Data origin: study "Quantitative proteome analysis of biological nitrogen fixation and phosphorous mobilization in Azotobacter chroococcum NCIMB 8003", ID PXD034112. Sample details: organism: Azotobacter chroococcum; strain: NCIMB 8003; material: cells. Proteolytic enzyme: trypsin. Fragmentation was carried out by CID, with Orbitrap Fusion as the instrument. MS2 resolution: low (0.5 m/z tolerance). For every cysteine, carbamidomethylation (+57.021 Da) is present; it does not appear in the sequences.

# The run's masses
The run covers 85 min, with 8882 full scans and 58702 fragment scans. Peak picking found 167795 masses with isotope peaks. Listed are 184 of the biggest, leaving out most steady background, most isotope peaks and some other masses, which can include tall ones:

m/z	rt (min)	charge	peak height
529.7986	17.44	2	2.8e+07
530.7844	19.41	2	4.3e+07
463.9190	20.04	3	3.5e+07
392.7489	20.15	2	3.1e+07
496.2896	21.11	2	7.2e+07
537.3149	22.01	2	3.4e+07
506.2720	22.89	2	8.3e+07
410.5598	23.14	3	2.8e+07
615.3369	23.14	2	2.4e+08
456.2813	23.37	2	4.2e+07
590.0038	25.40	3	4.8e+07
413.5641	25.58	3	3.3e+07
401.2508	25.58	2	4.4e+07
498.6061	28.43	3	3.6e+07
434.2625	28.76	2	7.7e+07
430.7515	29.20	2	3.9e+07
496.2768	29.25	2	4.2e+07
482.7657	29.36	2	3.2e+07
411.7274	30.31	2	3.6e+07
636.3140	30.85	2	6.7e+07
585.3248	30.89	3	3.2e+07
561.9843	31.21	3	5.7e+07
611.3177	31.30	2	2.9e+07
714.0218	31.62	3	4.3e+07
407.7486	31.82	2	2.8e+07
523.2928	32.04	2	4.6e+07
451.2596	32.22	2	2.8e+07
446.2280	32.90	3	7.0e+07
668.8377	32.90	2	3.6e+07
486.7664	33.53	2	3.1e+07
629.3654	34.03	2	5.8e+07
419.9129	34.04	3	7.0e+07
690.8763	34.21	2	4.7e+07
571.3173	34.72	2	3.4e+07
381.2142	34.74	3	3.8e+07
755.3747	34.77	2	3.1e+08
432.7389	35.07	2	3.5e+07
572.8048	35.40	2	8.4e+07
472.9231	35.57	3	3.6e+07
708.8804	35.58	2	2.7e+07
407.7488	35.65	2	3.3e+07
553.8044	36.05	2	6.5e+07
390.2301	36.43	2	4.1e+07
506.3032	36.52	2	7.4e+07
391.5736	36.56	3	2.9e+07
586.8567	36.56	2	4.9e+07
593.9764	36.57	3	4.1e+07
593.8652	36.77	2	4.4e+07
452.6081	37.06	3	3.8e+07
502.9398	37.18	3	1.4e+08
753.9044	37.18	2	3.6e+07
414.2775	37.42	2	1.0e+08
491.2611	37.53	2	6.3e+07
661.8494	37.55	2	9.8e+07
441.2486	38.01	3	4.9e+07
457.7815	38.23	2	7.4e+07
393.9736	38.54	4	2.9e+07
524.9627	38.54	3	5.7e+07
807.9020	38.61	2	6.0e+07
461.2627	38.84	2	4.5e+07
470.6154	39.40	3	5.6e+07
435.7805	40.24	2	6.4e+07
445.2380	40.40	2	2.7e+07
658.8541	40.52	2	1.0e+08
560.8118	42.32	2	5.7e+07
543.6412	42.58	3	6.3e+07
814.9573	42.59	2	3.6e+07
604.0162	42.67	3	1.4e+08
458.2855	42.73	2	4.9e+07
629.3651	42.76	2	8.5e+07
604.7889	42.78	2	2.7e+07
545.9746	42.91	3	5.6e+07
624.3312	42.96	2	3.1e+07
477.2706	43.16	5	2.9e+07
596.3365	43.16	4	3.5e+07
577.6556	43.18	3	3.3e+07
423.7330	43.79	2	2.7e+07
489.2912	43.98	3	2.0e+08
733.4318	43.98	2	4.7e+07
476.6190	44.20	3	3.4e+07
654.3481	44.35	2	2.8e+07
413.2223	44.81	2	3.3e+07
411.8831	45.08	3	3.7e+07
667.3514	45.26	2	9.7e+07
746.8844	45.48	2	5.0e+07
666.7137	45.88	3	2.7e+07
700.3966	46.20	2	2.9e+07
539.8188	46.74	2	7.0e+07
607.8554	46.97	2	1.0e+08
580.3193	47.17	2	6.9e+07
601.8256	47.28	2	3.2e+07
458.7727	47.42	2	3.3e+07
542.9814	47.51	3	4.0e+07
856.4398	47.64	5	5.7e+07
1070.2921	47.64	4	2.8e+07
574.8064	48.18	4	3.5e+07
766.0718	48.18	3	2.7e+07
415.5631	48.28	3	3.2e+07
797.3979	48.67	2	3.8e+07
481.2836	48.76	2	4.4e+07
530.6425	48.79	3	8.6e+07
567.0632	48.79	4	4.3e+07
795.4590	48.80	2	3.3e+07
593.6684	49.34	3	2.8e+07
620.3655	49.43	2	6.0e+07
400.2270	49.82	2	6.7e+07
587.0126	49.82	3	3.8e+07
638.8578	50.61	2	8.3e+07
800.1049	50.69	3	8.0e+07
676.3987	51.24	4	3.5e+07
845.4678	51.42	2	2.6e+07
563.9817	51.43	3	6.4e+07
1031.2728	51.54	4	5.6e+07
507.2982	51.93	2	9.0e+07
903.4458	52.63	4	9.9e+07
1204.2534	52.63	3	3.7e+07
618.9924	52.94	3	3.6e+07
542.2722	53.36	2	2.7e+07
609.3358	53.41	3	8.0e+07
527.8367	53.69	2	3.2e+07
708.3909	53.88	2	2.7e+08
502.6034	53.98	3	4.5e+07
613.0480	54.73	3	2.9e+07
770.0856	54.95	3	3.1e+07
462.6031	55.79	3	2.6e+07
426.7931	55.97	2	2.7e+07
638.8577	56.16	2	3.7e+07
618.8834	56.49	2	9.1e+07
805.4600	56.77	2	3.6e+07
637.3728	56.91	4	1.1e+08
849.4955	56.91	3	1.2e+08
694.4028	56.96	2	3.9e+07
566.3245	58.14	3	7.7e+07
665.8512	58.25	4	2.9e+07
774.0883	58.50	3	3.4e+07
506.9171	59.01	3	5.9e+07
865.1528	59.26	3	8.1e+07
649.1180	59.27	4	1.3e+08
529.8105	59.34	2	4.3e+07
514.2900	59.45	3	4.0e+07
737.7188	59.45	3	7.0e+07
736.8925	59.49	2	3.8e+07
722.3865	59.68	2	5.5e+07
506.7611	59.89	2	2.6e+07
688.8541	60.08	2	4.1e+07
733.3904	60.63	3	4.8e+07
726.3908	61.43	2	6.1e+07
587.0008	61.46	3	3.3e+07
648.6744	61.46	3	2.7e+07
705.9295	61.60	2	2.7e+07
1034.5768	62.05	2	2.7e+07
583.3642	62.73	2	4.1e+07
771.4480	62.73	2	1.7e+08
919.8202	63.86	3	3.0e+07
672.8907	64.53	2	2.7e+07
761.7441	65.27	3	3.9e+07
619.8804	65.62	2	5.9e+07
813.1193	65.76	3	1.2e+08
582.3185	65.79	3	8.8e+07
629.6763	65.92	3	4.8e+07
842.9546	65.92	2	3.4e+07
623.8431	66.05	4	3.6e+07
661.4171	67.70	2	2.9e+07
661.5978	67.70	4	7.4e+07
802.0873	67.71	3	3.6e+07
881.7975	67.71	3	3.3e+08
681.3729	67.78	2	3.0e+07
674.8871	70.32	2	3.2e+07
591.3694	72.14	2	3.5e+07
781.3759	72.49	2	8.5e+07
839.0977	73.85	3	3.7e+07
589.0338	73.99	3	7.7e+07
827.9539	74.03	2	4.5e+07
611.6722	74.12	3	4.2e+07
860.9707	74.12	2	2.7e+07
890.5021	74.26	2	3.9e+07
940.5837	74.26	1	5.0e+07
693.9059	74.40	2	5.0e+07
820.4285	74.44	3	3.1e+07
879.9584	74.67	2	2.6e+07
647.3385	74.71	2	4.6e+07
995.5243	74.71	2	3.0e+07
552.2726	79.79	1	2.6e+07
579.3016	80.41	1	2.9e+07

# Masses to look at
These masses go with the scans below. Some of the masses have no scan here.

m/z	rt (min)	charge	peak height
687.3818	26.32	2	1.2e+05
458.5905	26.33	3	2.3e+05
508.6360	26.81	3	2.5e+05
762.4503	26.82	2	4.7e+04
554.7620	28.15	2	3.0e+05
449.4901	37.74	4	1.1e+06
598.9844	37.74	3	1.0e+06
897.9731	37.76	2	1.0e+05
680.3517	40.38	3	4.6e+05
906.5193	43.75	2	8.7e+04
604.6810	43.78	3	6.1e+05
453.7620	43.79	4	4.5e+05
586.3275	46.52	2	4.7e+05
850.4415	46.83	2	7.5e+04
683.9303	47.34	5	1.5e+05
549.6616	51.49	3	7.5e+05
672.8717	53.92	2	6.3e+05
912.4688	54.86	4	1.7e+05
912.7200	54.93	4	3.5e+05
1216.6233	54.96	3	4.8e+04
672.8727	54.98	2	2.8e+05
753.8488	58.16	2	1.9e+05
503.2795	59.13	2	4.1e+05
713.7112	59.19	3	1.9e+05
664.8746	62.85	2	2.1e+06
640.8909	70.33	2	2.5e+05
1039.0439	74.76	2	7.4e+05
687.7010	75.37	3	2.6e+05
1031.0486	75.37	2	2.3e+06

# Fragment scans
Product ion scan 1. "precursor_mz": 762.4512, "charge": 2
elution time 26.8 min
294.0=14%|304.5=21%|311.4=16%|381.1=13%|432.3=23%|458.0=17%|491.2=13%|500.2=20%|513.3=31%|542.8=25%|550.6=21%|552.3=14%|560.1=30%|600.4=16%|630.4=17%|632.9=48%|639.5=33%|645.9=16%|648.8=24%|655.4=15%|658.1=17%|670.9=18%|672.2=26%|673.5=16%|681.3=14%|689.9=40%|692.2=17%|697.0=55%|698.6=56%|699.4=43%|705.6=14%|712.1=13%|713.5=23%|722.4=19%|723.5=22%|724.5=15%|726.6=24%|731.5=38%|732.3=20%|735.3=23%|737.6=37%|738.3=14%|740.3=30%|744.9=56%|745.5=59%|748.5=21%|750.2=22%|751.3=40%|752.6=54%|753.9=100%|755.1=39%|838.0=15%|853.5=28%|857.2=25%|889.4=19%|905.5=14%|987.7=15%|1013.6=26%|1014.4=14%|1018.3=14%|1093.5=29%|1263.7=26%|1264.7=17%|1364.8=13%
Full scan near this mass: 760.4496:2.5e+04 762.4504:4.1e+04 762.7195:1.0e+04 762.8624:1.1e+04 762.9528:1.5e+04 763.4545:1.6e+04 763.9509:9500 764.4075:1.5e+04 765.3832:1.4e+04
Candidate peptides:
- MKGDKIVIQHLNK | 99%
Ion assignments: 753.9 -> precursor-H2O^2, 697.0 -> y12^2, 752.6 -> y6, 632.9 -> y11^2, 639.5 -> y5, 560.1 -> b5, 1013.6 -> b9, 1263.7 -> b11, 432.3 -> b4, 673.5 -> b6, 655.4 -> b6-H2O, 1014.4 -> b9 13C

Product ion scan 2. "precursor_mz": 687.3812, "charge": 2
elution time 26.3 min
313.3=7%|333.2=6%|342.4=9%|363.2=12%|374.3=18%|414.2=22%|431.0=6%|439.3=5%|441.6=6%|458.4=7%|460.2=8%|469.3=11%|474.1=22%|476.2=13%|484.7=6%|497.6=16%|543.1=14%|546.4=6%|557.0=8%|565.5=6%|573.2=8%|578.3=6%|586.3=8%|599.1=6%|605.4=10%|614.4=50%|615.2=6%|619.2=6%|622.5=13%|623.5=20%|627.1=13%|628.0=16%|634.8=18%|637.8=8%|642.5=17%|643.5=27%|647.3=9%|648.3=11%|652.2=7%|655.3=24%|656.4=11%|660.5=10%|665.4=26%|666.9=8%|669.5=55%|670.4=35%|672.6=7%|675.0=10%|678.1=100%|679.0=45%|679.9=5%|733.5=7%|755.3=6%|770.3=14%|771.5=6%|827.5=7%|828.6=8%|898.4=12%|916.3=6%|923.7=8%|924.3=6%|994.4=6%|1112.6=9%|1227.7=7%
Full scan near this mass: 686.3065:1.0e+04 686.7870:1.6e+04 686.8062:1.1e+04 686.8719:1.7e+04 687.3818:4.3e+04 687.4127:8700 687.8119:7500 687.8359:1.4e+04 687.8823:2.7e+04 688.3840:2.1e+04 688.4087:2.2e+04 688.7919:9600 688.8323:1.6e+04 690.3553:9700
Candidate peptides:
- RAADEVQKLTDK | 90%
Ion assignments: 678.1 -> precursor-H2O^2, 614.4 -> b11^2, 414.2 -> b4, 543.1 -> b5, 770.3 -> b7, 476.2 -> y4, 363.2 -> y3, 898.4 -> b8, 1112.6 -> b10, 557.0 -> b10^2, 586.3 -> y5-H2O, 1227.7 -> b11, 771.5 -> b7 13C

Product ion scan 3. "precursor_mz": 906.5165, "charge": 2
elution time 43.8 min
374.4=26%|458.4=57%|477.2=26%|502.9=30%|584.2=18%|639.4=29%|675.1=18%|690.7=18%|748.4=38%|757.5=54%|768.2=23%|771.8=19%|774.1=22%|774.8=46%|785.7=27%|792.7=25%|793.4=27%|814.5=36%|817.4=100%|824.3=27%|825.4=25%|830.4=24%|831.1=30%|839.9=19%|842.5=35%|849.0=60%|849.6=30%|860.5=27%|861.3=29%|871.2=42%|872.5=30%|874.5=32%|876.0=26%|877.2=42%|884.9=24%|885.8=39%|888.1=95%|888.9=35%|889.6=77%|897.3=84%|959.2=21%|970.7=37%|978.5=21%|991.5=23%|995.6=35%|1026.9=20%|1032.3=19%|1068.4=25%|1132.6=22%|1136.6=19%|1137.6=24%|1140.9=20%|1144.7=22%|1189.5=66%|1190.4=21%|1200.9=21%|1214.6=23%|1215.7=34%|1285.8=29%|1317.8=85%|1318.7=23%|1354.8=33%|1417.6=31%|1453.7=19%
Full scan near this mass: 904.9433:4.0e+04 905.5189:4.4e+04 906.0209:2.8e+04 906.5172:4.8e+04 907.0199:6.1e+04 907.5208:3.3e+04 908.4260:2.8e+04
Candidate peptides:
- PAVKVKENEPFDVALR | 90%
Ion assignments: 817.4 -> y7, 1317.8 -> y11, 897.3 -> precursor-H2O^2, 1189.5 -> y10, 458.4 -> y4, 995.6 -> b9, 1354.8 -> b12, 477.2 -> b5-H2O, 1318.7 -> y11 13C, 1190.4 -> y10 13C, 978.5 -> b9-NH3, 1453.7 -> b13

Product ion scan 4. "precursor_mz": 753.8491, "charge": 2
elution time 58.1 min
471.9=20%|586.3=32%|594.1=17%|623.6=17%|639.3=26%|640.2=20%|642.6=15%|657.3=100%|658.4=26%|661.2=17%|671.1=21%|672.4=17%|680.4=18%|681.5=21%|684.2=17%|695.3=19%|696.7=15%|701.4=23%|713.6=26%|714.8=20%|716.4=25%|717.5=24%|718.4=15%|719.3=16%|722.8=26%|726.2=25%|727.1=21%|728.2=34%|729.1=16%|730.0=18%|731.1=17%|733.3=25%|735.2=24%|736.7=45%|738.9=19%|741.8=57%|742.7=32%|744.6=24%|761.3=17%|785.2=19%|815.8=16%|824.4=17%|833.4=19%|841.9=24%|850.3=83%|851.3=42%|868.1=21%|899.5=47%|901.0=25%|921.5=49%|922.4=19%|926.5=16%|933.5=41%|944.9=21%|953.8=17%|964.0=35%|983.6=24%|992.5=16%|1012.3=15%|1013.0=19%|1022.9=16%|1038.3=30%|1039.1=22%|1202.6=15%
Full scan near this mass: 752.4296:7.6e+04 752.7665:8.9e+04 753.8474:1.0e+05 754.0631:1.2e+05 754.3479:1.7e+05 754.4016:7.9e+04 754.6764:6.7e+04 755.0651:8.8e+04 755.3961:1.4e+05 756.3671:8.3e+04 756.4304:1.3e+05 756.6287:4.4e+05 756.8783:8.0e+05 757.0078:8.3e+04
Candidate peptides:
- GGTLEQAPFDADSQA | 90%
Ion assignments: 657.3 -> b7, 850.3 -> y8, 921.5 -> y9, 851.3 -> y8 13C, 586.3 -> b6, 639.3 -> b7-H2O, 658.4 -> b7 13C, 922.4 -> y9 13C, 1202.6 -> b12

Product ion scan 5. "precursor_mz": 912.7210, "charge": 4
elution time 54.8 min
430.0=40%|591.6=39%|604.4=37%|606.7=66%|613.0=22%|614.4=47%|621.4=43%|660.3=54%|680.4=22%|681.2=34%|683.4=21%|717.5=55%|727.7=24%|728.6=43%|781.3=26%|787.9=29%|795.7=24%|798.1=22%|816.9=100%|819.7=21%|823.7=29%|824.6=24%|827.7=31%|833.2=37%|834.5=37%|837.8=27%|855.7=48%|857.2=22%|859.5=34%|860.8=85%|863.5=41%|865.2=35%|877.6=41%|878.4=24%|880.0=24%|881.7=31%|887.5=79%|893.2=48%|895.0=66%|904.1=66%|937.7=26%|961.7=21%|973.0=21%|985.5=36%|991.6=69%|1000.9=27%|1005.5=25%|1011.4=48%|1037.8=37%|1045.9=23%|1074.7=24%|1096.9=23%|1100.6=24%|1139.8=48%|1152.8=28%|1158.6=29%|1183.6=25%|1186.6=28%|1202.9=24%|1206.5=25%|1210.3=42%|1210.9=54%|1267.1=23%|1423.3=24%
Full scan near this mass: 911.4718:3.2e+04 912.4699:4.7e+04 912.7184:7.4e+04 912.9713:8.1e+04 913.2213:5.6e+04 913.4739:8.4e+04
Candidate peptides:
- QQSPHVHSAVESPDGRYVFAQDLGADKIYIYR selected as M+1 | 85%
- something unlisted | 15%
Ion assignments: 855.7 -> y6, 614.4 -> y4, 859.5 -> y22^3, 1183.6 -> b11-NH3, 1074.7 -> y18^2, 1096.9 -> b20^2, 1045.9 -> y17^2, 857.2 -> b16^2

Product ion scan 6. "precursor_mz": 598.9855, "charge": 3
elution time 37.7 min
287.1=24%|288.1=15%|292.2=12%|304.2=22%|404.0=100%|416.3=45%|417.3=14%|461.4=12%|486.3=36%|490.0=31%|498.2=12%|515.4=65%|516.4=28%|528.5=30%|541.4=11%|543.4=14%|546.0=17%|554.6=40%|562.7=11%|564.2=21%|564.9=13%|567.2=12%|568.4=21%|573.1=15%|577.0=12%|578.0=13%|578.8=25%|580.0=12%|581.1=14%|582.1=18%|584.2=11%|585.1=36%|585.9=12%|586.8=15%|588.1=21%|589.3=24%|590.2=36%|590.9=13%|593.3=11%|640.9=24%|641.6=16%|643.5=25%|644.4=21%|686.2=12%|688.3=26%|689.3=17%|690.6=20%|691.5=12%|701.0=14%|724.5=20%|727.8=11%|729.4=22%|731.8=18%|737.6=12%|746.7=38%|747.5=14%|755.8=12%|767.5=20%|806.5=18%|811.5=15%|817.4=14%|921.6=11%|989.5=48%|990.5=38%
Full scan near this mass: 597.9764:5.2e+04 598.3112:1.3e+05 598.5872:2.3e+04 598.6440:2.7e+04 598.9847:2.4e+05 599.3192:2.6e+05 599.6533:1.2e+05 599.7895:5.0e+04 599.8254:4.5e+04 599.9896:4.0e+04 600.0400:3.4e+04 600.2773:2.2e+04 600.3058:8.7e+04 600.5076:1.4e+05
Candidate peptides:
- FRPGTEEGDYQVKLR | 99%
Ion assignments: 404.0 -> y6^2, 515.4 -> y4, 989.5 -> b9, 416.3 -> y3, 554.6 -> y9^2, 746.7 -> y13^2, 990.5 -> b9 13C, 486.3 -> b9-H2O^2, 490.0 -> y8^2, 516.4 -> y4 13C, 688.3 -> b6, 643.5 -> y5, 287.1 -> b2-NH3, 640.9 -> b11^2, 304.2 -> b2, 690.6 -> b12^2, 806.5 -> y6, 817.4 -> b7, 417.3 -> y3 13C, 577.0 -> b10^2, 461.4 -> y7^2, 593.3 -> precursor-H2O^3, 921.6 -> y7

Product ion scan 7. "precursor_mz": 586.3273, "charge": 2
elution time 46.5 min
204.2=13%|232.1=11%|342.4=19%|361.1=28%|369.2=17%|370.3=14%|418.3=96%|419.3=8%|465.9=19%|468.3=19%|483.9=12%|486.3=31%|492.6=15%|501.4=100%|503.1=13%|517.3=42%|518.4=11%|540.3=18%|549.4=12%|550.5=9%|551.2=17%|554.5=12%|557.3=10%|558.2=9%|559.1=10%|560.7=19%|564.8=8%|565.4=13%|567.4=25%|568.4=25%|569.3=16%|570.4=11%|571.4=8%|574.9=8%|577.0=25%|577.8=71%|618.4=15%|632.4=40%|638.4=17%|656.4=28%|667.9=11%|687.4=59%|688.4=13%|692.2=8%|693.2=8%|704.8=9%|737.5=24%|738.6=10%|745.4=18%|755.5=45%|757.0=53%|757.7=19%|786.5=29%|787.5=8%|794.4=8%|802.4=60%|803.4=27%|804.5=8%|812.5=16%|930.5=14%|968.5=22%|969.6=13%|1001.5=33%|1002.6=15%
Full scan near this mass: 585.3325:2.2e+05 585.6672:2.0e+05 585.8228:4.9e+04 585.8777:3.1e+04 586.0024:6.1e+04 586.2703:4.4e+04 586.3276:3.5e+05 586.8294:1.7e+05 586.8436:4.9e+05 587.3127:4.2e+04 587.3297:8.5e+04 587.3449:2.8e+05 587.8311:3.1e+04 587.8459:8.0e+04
Candidate peptides:
- AVAQGIEDAIGK | 99%
Ion assignments: 501.4 -> y10^2, 802.4 -> y8, 632.4 -> y6, 1001.5 -> y10, 486.3 -> y5-NH3, 803.4 -> y8 13C, 968.5 -> b10, 465.9 -> y9^2, 540.3 -> b6, 745.4 -> y7, 1002.6 -> y10 13C, 930.5 -> y9, 503.1 -> y5, 969.6 -> b10 13C, 204.2 -> y2

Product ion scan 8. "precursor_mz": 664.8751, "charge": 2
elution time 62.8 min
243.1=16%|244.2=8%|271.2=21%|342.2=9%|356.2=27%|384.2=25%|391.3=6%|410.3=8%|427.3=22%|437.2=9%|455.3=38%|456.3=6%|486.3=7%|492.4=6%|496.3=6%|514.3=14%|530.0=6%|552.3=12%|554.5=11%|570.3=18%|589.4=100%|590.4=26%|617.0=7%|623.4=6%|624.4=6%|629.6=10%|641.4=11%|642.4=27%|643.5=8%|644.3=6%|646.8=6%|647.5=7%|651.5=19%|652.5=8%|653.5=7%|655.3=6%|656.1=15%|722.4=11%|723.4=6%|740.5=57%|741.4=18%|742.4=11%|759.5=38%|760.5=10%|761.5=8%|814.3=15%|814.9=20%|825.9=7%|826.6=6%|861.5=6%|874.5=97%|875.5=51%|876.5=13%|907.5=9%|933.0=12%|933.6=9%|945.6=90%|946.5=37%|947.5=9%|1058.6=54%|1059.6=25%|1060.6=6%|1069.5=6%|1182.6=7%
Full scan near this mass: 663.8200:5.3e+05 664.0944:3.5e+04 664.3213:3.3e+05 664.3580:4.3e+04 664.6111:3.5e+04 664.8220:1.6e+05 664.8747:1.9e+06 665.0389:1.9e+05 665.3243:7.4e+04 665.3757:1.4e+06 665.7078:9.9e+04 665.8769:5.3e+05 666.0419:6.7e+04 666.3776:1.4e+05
Candidate peptides:
- GGGVLADVAPTMLK | 99%
Ion assignments: 589.4 -> y5, 874.5 -> y8, 945.6 -> y9, 740.5 -> b9, 1058.6 -> y10, 875.5 -> y8 13C, 455.3 -> b6, 759.5 -> y7, 946.5 -> y9 13C, 642.4 -> y6-H2O, 356.2 -> a5, 590.4 -> y5 13C, 1059.6 -> y10 13C, 384.2 -> b5, 427.3 -> a6, 271.2 -> b4, 651.5 -> b8-H2O, 570.3 -> b7, 741.4 -> b9 13C, 243.1 -> a4 or y2-NH3, 656.1 -> precursor-H2O^2, 552.3 -> b7-H2O, 641.4 -> a8, 722.4 -> b9-H2O, 760.5 -> y7 13C, 643.5 -> y6-H2O 13C, 652.5 -> b8-H2O 13C, 1182.6 -> b13, 492.4 -> y4, 456.3 -> b6 13C, 391.3 -> y3, 530.0 -> y10^2, 1069.5 -> b12

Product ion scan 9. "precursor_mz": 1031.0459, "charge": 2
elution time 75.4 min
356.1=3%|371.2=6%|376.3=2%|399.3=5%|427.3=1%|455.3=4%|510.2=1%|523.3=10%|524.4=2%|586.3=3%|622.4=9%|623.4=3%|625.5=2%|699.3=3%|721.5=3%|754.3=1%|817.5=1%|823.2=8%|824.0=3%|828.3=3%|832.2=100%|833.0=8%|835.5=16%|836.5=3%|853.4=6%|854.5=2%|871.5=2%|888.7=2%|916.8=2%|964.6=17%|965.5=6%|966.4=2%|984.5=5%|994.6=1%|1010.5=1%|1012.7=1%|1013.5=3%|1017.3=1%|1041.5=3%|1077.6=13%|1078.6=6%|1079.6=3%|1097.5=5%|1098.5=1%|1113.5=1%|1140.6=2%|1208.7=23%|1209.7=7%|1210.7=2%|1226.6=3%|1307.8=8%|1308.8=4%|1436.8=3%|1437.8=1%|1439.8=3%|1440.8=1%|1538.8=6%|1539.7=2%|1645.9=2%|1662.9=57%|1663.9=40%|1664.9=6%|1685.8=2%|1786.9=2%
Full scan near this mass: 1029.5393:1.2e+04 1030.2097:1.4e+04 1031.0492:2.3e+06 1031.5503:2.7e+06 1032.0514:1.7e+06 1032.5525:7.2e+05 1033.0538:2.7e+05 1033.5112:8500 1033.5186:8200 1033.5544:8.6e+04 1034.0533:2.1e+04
Candidate peptides:
- DLGIPEEVMLENVVFTGAK | 99%
Ion assignments: 832.2 -> y15^2, 1662.9 -> y15, 1663.9 -> y15 13C, 1208.7 -> y11, 964.6 -> y9, 835.5 -> y8 or b8-H2O, 1077.6 -> y10, 523.3 -> y5, 622.4 -> y6, 823.2 -> y15-H2O^2, 1307.8 -> y12, 1209.7 -> y11 13C, 853.4 -> b8, 371.2 -> a4, 1078.6 -> y10 13C, 965.5 -> y9 13C, 1538.8 -> b14, 984.5 -> b9, 399.3 -> b4, 1097.5 -> b10, 1308.8 -> y12 13C, 1436.8 -> y13, 1439.8 -> b13, 1226.6 -> b11, 721.5 -> y7, 623.4 -> y6 13C, 888.7 -> y16^2, 376.3 -> y4, 854.5 -> b8 13C, 1539.7 -> b14 13C, 1786.9 -> b16, 524.4 -> y5 13C, 1685.8 -> b15, 1098.5 -> b10 13C, 1440.8 -> b13 13C, 1437.8 -> y13 13C, 754.3 -> b7

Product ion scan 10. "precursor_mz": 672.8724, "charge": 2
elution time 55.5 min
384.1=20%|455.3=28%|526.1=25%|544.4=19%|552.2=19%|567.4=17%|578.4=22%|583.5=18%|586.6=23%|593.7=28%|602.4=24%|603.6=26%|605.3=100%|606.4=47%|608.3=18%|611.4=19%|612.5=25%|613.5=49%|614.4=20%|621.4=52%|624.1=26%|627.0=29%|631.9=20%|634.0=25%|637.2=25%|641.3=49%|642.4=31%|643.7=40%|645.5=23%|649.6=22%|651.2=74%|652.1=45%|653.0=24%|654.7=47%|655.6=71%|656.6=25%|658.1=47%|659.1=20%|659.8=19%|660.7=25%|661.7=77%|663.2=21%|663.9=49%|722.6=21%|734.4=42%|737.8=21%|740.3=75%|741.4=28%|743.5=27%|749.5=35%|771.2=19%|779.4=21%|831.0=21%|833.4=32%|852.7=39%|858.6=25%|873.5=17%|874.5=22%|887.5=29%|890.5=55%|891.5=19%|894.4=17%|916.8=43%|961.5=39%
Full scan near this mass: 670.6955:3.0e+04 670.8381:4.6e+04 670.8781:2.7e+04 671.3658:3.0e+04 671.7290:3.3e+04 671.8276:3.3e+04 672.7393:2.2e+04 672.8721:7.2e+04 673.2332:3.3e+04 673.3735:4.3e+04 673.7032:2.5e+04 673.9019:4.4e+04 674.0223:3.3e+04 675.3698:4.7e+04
Relative to scan 8, the neutral mass is about 15.99 Da heavier. Recurring here: scan 8's b5, b6 and b9. Moved by the same mass: scan 8's y5 to 605.3, y8 to 890.5, y9 to 961.5.
Candidate peptides:
- GGGVLADVAPTM(ox)LK | 60%
- something unlisted | 40%
Ion assignments: 605.3 -> y5, 740.3 -> b9, 890.5 -> y8, 663.9 -> precursor-H2O^2, 606.4 -> y5 13C, 961.5 -> y9, 741.4 -> b9 13C, 455.3 -> b6, 384.1 -> b5, 891.5 -> y8 13C, 552.2 -> b7-H2O

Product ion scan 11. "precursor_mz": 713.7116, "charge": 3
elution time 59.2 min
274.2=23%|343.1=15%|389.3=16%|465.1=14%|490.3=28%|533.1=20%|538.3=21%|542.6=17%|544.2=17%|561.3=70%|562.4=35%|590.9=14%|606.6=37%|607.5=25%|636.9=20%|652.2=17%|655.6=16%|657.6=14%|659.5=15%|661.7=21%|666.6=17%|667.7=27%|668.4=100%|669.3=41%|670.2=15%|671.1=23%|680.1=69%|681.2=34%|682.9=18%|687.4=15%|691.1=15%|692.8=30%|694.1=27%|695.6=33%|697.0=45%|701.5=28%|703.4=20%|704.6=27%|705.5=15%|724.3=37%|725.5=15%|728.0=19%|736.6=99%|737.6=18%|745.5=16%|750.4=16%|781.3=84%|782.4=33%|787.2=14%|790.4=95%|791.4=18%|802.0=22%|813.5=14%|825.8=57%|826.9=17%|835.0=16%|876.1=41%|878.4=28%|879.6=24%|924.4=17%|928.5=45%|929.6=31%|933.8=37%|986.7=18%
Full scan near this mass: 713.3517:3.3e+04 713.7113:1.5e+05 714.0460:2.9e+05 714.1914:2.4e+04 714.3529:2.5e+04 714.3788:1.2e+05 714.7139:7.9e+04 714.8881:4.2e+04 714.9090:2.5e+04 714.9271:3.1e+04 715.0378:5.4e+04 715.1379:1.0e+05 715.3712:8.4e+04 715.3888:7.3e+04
Candidate peptides:
- VIRAEVPLGEM(ox)FGYATDVR | 99%
Ion assignments: 668.4 -> b6, 736.6 -> y13^2, 790.4 -> b14^2, 781.3 -> y7, 561.3 -> y5, 680.1 -> b12^2, 825.8 -> b15^2, 928.5 -> y8, 669.3 -> b6 13C, 876.1 -> b16^2, 606.6 -> b11^2, 933.8 -> b17^2, 724.3 -> y6, 782.4 -> y7 13C, 929.6 -> y8 13C, 490.3 -> y4, 274.2 -> y2, 671.1 -> b12-H2O^2, 538.3 -> y9^2, 533.1 -> b10^2, 389.3 -> y3, 725.5 -> y6 13C

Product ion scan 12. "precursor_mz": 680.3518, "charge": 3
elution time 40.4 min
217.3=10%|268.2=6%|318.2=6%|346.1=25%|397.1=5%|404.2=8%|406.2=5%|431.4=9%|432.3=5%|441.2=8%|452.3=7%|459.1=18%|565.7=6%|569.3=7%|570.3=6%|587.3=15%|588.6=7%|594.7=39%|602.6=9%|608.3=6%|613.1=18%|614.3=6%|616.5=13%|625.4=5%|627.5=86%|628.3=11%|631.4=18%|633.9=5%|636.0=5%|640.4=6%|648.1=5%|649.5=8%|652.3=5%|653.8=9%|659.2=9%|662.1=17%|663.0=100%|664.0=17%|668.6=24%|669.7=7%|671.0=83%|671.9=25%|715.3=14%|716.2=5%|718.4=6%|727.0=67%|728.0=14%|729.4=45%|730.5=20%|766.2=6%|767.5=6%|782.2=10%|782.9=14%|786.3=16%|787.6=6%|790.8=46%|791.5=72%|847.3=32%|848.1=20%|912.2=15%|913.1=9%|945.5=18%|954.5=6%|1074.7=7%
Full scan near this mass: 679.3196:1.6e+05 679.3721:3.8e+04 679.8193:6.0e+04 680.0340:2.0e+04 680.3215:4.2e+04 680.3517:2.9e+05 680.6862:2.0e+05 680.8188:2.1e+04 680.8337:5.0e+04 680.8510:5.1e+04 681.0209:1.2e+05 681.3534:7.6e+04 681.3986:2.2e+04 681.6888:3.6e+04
Candidate peptides:
- TDEIQQAPQTADEAPRLR | 90%
Ion assignments: 663.0 -> y12^2, 627.5 -> y11^2, 727.0 -> y13^2, 790.8 -> y14^2, 847.3 -> y15^2, 346.1 -> b3, 459.1 -> b4, 786.3 -> b7, 912.2 -> y16^2, 587.3 -> b5, 715.3 -> b6, 653.8 -> y12-H2O^2, 441.2 -> b4-H2O, 569.3 -> b5-H2O, 318.2 -> a3, 716.2 -> b6 13C

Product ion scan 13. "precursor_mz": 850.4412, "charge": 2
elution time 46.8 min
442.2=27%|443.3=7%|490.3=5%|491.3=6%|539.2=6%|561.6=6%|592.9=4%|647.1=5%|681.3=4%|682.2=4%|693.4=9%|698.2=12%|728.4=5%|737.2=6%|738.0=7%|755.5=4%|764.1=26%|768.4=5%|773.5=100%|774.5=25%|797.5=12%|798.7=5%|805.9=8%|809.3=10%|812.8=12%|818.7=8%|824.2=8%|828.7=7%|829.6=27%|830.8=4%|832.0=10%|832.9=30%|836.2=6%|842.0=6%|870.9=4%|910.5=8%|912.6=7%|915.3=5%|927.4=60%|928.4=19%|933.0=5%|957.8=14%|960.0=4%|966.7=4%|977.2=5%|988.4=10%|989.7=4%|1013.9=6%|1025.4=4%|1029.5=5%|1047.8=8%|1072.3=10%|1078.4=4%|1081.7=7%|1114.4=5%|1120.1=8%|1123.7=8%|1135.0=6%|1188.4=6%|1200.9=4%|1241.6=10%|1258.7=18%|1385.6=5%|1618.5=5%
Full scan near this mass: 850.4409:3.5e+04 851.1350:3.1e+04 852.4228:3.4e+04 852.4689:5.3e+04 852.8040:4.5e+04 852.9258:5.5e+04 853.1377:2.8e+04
Candidate peptides:
- RLGDQAGNDPVLSAMR | 80%
- something unlisted | 20%
Ion assignments: 773.5 -> y7, 927.4 -> b9, 442.2 -> b4, 774.5 -> y7 13C, 928.4 -> b9 13C, 1258.7 -> y12, 698.2 -> b7 or b14^2, 1241.6 -> y12-NH3, 910.5 -> b9-NH3, 1123.7 -> b11, 443.3 -> b4 13C, 681.3 -> b7-NH3, 755.5 -> y7-H2O

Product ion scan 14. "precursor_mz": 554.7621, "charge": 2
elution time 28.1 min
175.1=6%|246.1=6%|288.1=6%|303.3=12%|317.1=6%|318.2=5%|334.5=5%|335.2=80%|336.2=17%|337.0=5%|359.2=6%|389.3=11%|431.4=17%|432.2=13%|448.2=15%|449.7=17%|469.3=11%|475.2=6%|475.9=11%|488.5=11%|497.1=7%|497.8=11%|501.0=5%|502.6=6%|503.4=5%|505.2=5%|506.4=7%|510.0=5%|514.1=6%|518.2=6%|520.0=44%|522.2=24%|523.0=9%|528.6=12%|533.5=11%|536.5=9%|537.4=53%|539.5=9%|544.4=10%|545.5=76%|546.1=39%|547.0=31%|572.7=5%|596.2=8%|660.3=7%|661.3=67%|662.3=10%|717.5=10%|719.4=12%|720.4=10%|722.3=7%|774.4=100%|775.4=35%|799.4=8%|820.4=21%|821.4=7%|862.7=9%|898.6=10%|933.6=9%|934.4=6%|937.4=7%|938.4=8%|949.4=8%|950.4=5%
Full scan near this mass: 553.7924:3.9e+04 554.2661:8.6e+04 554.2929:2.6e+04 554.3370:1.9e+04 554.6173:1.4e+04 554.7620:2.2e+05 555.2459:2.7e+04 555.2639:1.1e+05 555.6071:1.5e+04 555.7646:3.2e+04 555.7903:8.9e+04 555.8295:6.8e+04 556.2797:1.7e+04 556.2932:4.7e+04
Candidate peptides:
- NGYLNDEQR | 99%
Ion assignments: 774.4 -> y6, 335.2 -> b3, 545.5 -> precursor-H2O^2, 661.3 -> y5, 775.4 -> y6 13C, 448.2 -> b4, 432.2 -> y3, 303.3 -> y2, 497.8 -> y8^2, 469.3 -> y7^2, 662.3 -> y5 13C, 660.3 -> b6-NH3, 937.4 -> y7, 175.1 -> y1, 934.4 -> b8, 317.1 -> b3-H2O

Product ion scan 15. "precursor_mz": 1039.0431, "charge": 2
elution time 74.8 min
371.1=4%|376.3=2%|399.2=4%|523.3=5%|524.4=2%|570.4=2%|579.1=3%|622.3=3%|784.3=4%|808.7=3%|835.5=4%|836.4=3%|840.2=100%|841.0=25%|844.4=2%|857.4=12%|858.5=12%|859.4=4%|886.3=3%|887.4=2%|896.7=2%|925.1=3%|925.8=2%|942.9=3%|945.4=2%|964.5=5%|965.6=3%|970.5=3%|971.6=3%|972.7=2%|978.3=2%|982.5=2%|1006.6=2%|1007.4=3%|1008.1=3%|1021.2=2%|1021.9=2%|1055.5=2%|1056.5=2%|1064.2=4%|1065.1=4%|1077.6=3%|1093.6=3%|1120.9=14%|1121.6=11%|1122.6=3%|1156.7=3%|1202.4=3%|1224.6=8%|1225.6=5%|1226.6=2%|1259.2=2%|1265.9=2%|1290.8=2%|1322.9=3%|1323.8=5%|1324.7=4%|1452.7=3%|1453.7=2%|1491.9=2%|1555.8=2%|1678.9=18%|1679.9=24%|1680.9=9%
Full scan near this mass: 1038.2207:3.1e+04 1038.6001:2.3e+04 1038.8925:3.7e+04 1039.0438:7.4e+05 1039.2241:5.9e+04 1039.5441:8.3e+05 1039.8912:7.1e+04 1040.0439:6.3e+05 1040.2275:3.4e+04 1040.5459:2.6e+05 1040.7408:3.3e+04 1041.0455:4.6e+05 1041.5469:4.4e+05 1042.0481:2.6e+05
Against scan 9, this peptide measures about 15.99 Da heavier. Recurring here: scan 9's b4, y4, y5, y6, y9 and y10. Shifted by that mass, divided by the ion's charge: that scan's y12 to 1323.8, y13 to 1452.7, y15 to 1678.9, y15^2 to 840.2, y16^2 to 896.7.
Candidate peptides:
- DLGIPEEVM(ox)LENVVFTGAK | 99%
Ion assignments: 840.2 -> y15^2, 1679.9 -> y15 13C, 1678.9 -> y15, 964.5 -> y9, 1323.8 -> y12, 523.3 -> y5, 1324.7 -> y12 13C, 399.2 -> b4, 1077.6 -> y10, 965.6 -> y9 13C, 925.1 -> y17^2, 622.3 -> y6, 1452.7 -> y13, 982.5 -> b9-H2O, 376.3 -> y4, 1453.7 -> y13 13C, 896.7 -> y16^2, 524.4 -> y5 13C

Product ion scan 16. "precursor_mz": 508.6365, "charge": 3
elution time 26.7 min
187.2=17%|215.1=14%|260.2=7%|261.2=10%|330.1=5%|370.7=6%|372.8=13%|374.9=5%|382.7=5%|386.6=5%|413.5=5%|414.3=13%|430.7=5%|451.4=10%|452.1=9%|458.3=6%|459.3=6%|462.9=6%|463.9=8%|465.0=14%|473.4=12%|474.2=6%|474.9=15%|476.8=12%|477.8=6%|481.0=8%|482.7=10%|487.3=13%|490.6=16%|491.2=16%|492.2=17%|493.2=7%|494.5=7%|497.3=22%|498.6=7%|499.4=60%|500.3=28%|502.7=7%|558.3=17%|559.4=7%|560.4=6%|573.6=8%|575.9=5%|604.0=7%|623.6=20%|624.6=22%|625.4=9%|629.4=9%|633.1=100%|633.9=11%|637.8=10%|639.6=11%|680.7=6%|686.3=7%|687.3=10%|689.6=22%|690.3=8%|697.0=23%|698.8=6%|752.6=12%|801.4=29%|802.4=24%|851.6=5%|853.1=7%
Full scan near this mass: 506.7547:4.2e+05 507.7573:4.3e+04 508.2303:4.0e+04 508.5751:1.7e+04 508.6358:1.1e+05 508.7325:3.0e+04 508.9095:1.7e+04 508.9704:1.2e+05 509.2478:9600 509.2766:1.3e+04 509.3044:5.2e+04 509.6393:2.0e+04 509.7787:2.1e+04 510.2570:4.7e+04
Same neutral mass as scan 1, at another charge and at about the same time. Recurring here: scan 1's y6, y11^2 and y12^2.
Candidate peptides:
- MKGDKIVIQHLNK | 99%
Ion assignments: 633.1 -> y11^2, 697.0 -> y12^2, 689.6 -> b12^2, 414.3 -> b4-H2O, 752.6 -> y6, 261.2 -> y2, 482.7 -> y8^2, 260.2 -> b2, 851.6 -> y7, 575.9 -> b10^2

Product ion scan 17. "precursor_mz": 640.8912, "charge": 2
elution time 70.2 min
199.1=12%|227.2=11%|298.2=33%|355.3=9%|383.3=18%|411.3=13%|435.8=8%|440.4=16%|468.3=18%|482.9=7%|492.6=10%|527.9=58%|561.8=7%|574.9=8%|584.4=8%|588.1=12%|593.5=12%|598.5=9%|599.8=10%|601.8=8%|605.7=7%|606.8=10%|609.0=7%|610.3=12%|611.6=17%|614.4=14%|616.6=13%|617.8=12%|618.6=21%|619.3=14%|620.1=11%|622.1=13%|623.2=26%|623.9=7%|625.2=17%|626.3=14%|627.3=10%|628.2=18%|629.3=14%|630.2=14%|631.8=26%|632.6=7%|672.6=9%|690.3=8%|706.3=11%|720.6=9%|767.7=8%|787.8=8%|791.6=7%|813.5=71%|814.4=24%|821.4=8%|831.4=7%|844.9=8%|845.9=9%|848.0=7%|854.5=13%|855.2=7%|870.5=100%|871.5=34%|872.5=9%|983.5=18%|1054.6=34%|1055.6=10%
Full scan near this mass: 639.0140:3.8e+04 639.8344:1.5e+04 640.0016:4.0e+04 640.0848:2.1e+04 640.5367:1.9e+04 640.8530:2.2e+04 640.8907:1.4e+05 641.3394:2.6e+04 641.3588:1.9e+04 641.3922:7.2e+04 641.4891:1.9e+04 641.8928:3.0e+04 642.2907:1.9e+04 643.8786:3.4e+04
Candidate peptides:
- LIALGPDALELR | 99%
Ion assignments: 870.5 -> y8, 813.5 -> y7, 527.9 -> y10^2, 1054.6 -> y10, 871.5 -> y8 13C, 298.2 -> b3, 631.8 -> precursor-H2O^2, 814.4 -> y7 13C, 468.3 -> b5, 383.3 -> a4, 983.5 -> y9, 440.4 -> a5, 411.3 -> b4, 199.1 -> a2, 227.2 -> b2, 492.6 -> y9^2, 1055.6 -> y10 13C, 435.8 -> y8^2

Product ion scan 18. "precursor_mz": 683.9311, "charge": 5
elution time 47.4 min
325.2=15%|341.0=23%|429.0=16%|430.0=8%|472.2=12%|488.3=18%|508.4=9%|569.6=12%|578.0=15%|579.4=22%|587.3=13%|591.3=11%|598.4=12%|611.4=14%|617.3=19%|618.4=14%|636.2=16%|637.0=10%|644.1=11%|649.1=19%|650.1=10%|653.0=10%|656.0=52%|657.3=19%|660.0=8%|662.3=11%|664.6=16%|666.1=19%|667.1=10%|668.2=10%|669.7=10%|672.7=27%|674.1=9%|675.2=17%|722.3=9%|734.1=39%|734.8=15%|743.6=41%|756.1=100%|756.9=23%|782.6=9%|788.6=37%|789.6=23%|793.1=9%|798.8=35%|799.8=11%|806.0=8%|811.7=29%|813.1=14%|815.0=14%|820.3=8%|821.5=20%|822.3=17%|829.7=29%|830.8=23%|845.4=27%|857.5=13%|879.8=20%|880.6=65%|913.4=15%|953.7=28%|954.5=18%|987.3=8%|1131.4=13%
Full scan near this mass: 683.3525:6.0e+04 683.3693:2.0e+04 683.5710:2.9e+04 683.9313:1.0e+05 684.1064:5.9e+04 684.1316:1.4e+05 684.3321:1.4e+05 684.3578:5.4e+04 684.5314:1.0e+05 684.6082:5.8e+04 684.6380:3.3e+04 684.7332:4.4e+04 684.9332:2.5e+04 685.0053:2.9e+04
Candidate peptides:
- GRRPPDSDVSAGDAEFYEGDHALKDIESPER | 99%
Ion assignments: 756.1 -> b15^2, 656.0 -> b13^2, 734.1 -> y13^2, 798.8 -> y14^2, 829.7 -> b16^2, 953.7 -> y16^2, 845.4 -> y7, 617.3 -> y5, 488.3 -> y4, 598.4 -> b12^2, 662.3 -> b6-NH3, 820.3 -> b16-H2O^2

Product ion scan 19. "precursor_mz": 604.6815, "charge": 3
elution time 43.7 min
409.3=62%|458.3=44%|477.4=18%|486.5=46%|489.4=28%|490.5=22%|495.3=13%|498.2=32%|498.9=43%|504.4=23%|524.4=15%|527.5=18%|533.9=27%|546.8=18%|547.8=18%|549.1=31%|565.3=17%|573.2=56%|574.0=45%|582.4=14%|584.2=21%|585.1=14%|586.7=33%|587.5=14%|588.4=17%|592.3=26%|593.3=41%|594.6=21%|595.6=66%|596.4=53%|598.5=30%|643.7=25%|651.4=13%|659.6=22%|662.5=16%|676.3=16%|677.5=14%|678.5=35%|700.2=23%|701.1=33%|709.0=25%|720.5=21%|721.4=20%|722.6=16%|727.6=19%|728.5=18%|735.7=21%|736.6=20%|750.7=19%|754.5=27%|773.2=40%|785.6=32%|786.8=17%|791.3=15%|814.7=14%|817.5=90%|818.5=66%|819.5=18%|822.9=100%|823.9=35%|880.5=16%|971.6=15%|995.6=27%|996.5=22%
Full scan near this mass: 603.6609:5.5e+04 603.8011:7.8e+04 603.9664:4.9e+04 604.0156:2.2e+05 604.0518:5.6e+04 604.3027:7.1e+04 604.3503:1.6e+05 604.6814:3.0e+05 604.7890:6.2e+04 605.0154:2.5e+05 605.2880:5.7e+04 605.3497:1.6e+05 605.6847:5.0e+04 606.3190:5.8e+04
The same neutral mass as scan 3, at another charge and at about the same time. Shared peaks include scan 3's b9, y4 and y7.
Candidate peptides:
- PAVKVKENEPFDVALR | 99%
Ion assignments: 822.9 -> y14^2, 817.5 -> y7, 595.6 -> y10^2, 573.2 -> y5, 458.3 -> y4, 773.2 -> y13^2, 498.2 -> b9^2, 995.6 -> b9, 709.0 -> y12^2, 659.6 -> y11^2, 996.5 -> b9 13C, 720.5 -> y6, 727.6 -> b13^2, 477.4 -> b5-H2O, 546.8 -> b10^2 or b15^3, 495.3 -> b5

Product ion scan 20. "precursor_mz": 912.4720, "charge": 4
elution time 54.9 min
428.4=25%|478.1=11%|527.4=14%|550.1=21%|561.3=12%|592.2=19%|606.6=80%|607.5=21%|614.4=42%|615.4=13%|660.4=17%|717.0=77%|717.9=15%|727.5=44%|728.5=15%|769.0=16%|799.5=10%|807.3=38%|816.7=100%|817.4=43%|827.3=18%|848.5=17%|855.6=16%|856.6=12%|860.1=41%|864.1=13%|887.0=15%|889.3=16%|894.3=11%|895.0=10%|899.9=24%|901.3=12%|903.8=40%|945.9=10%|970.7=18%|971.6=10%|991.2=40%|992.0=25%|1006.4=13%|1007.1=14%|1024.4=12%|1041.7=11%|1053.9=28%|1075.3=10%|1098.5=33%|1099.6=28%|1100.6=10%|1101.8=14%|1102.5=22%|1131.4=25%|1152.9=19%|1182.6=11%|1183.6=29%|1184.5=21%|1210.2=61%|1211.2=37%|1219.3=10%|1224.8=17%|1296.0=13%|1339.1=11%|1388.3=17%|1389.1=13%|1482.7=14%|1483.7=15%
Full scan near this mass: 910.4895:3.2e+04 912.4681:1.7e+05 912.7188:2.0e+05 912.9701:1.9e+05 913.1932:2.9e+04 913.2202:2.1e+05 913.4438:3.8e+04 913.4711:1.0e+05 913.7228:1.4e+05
Candidate peptides:
- QQSPHVHSAVESPDGRYVFAQDLGADKIYIYR | 90%
Ion assignments: 816.7 -> y21^3, 606.6 -> y10^2, 717.0 -> y18^3, 727.5 -> y5, 614.4 -> y4, 991.2 -> y26^3, 1098.5 -> y9, 1183.6 -> b11-NH3, 1099.6 -> y9 13C, 428.4 -> y6^2, 1184.5 -> b11-NH3 13C, 970.7 -> y7, 660.4 -> b6-NH3, 855.6 -> y6, 728.5 -> y5 13C, 1483.7 -> b14-NH3 13C, 1482.7 -> b14-NH3, 615.4 -> y4 13C, 561.3 -> b5-NH3, 901.3 -> b8, 1041.7 -> y8, 1182.6 -> b11-H2O, 1339.1 -> b25^2, 971.6 -> y7 13C

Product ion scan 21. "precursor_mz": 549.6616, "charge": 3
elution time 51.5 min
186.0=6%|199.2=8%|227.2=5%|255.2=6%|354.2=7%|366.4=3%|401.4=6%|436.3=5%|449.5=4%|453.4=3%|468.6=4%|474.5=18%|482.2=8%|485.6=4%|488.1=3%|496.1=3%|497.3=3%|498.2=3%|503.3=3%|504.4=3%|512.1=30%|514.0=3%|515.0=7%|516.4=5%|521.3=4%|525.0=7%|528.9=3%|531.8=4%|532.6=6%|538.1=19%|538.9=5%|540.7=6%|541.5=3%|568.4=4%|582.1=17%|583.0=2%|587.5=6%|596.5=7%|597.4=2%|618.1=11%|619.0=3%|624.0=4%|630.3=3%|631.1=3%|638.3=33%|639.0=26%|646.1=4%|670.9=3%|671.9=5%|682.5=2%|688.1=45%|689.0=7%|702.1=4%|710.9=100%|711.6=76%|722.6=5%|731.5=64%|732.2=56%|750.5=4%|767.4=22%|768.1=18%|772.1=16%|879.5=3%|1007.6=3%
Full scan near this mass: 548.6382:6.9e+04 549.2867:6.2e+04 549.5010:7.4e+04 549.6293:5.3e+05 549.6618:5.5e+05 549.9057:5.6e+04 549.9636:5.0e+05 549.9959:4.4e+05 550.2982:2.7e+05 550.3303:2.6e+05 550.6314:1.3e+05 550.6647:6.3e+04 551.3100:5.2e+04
Candidate peptides:
- ILGEVKKEYADLLR | 75%
- ILGEVKKEYADILR | 25%
These differ only by I and L, which have the same mass.
Ion assignments for the leading candidate: 710.9 -> y12^2, 512.1 -> b5, 767.4 -> y13^2, 474.5 -> y12^3, 618.1 -> y10^2, 227.2 -> b2, 568.4 -> y9^2, 504.4 -> y8^2, 498.2 -> y4-H2O, 1007.6 -> y8

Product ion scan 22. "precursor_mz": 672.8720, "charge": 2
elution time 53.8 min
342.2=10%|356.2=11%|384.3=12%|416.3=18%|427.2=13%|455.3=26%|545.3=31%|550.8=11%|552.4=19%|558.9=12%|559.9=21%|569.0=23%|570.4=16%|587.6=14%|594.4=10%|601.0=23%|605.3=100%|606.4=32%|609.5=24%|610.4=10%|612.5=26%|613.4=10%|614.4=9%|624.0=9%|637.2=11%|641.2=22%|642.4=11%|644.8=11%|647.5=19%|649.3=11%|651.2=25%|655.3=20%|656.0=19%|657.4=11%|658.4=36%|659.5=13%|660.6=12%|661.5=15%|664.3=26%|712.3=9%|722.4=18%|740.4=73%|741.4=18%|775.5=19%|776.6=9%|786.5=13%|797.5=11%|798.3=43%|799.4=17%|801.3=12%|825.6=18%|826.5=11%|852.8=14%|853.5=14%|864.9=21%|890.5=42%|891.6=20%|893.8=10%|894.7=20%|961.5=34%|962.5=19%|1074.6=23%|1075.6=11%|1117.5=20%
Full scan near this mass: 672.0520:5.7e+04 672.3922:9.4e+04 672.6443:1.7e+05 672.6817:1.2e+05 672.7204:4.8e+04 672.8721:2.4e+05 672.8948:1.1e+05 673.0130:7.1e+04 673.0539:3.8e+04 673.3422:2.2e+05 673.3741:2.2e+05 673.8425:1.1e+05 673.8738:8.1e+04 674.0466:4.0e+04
Compared with scan 8, this peptide measures about 15.99 Da heavier. The peaks in common include that scan's b5, b6, b7 and b9. Moved by the same mass: that scan's y5 to 605.3, y7 to 775.5, y8 to 890.5, y9 to 961.5, y10 to 1074.6.
Candidate peptides:
- GGGVLADVAPTM(ox)LK | 99%
Ion assignments: 605.3 -> y5, 740.4 -> b9, 890.5 -> y8, 961.5 -> y9, 606.4 -> y5 13C, 455.3 -> b6, 1074.6 -> y10, 891.6 -> y8 13C, 552.4 -> b7-H2O, 962.5 -> y9 13C, 775.5 -> y7, 741.4 -> b9 13C, 722.4 -> b9-H2O, 570.4 -> b7, 427.2 -> a6, 384.3 -> b5, 356.2 -> a5, 1075.6 -> y10 13C, 776.6 -> y7 13C

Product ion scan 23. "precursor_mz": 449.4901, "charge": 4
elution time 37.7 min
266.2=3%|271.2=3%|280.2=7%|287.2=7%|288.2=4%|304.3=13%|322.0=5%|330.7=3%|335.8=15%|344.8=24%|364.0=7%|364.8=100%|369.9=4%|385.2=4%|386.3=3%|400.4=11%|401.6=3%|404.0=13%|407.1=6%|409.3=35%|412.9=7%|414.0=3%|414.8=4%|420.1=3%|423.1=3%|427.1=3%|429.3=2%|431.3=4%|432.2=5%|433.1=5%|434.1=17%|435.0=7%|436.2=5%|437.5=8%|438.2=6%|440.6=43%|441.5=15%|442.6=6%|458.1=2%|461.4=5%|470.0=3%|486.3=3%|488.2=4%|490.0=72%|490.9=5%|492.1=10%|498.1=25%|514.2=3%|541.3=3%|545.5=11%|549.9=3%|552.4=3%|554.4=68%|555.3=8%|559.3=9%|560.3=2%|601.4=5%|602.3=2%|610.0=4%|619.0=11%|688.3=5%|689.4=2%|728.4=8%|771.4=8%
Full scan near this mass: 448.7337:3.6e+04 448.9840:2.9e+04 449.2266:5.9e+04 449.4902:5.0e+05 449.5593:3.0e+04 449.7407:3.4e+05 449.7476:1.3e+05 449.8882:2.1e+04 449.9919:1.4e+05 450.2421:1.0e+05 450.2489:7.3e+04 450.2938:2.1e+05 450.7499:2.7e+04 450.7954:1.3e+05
The same neutral mass as scan 6, at another charge and at about the same time. The peaks in common include that scan's b2, b6, y6^2, y8^2 and y9^2.
Candidate peptides:
- FRPGTEEGDYQVKLR | 99%
Ion assignments: 490.0 -> y8^2, 554.4 -> y9^2, 409.3 -> b7^2, 498.1 -> y13^3, 344.8 -> b6^2, 304.3 -> b2, 404.0 -> y6^2, 545.5 -> y9-H2O^2, 400.4 -> b7-H2O^2, 619.0 -> y10^2, 559.3 -> b5, 688.3 -> b6, 689.4 -> b6 13C, 560.3 -> b5 13C

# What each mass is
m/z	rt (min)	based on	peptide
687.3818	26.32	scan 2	RAADEVQKLTDK
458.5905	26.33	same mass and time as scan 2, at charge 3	RAADEVQKLTDK
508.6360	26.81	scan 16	MKGDKIVIQHLNK
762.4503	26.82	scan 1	MKGDKIVIQHLNK
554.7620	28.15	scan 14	NGYLNDEQR
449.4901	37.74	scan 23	FRPGTEEGDYQVKLR
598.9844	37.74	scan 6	FRPGTEEGDYQVKLR
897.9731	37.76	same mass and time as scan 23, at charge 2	FRPGTEEGDYQVKLR
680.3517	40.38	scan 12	TDEIQQAPQTADEAPRLR
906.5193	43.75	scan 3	PAVKVKENEPFDVALR
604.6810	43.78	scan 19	PAVKVKENEPFDVALR
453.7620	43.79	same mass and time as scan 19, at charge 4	PAVKVKENEPFDVALR
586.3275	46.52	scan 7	AVAQGIEDAIGK
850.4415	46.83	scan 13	RLGDQAGNDPVLSAMR (uncertain)
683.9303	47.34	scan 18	GRRPPDSDVSAGDAEFYEGDHALKDIESPER
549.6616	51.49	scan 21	ILGEVKKEYADLLR (I or L uncertain)
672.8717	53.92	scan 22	GGGVLADVAPTM(ox)LK
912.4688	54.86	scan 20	QQSPHVHSAVESPDGRYVFAQDLGADKIYIYR
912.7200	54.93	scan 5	QQSPHVHSAVESPDGRYVFAQDLGADKIYIYR selected as M+1
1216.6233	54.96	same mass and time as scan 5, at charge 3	QQSPHVHSAVESPDGRYVFAQDLGADKIYIYR selected as M+1
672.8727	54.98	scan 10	GGGVLADVAPTM(ox)LK (uncertain)
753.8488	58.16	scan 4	GGTLEQAPFDADSQA
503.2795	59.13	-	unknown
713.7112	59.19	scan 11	VIRAEVPLGEM(ox)FGYATDVR
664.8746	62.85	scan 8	GGGVLADVAPTMLK
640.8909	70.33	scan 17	LIALGPDALELR
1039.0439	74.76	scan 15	DLGIPEEVM(ox)LENVVFTGAK
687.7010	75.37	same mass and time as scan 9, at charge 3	DLGIPEEVMLENVVFTGAK
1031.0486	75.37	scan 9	DLGIPEEVMLENVVFTGAK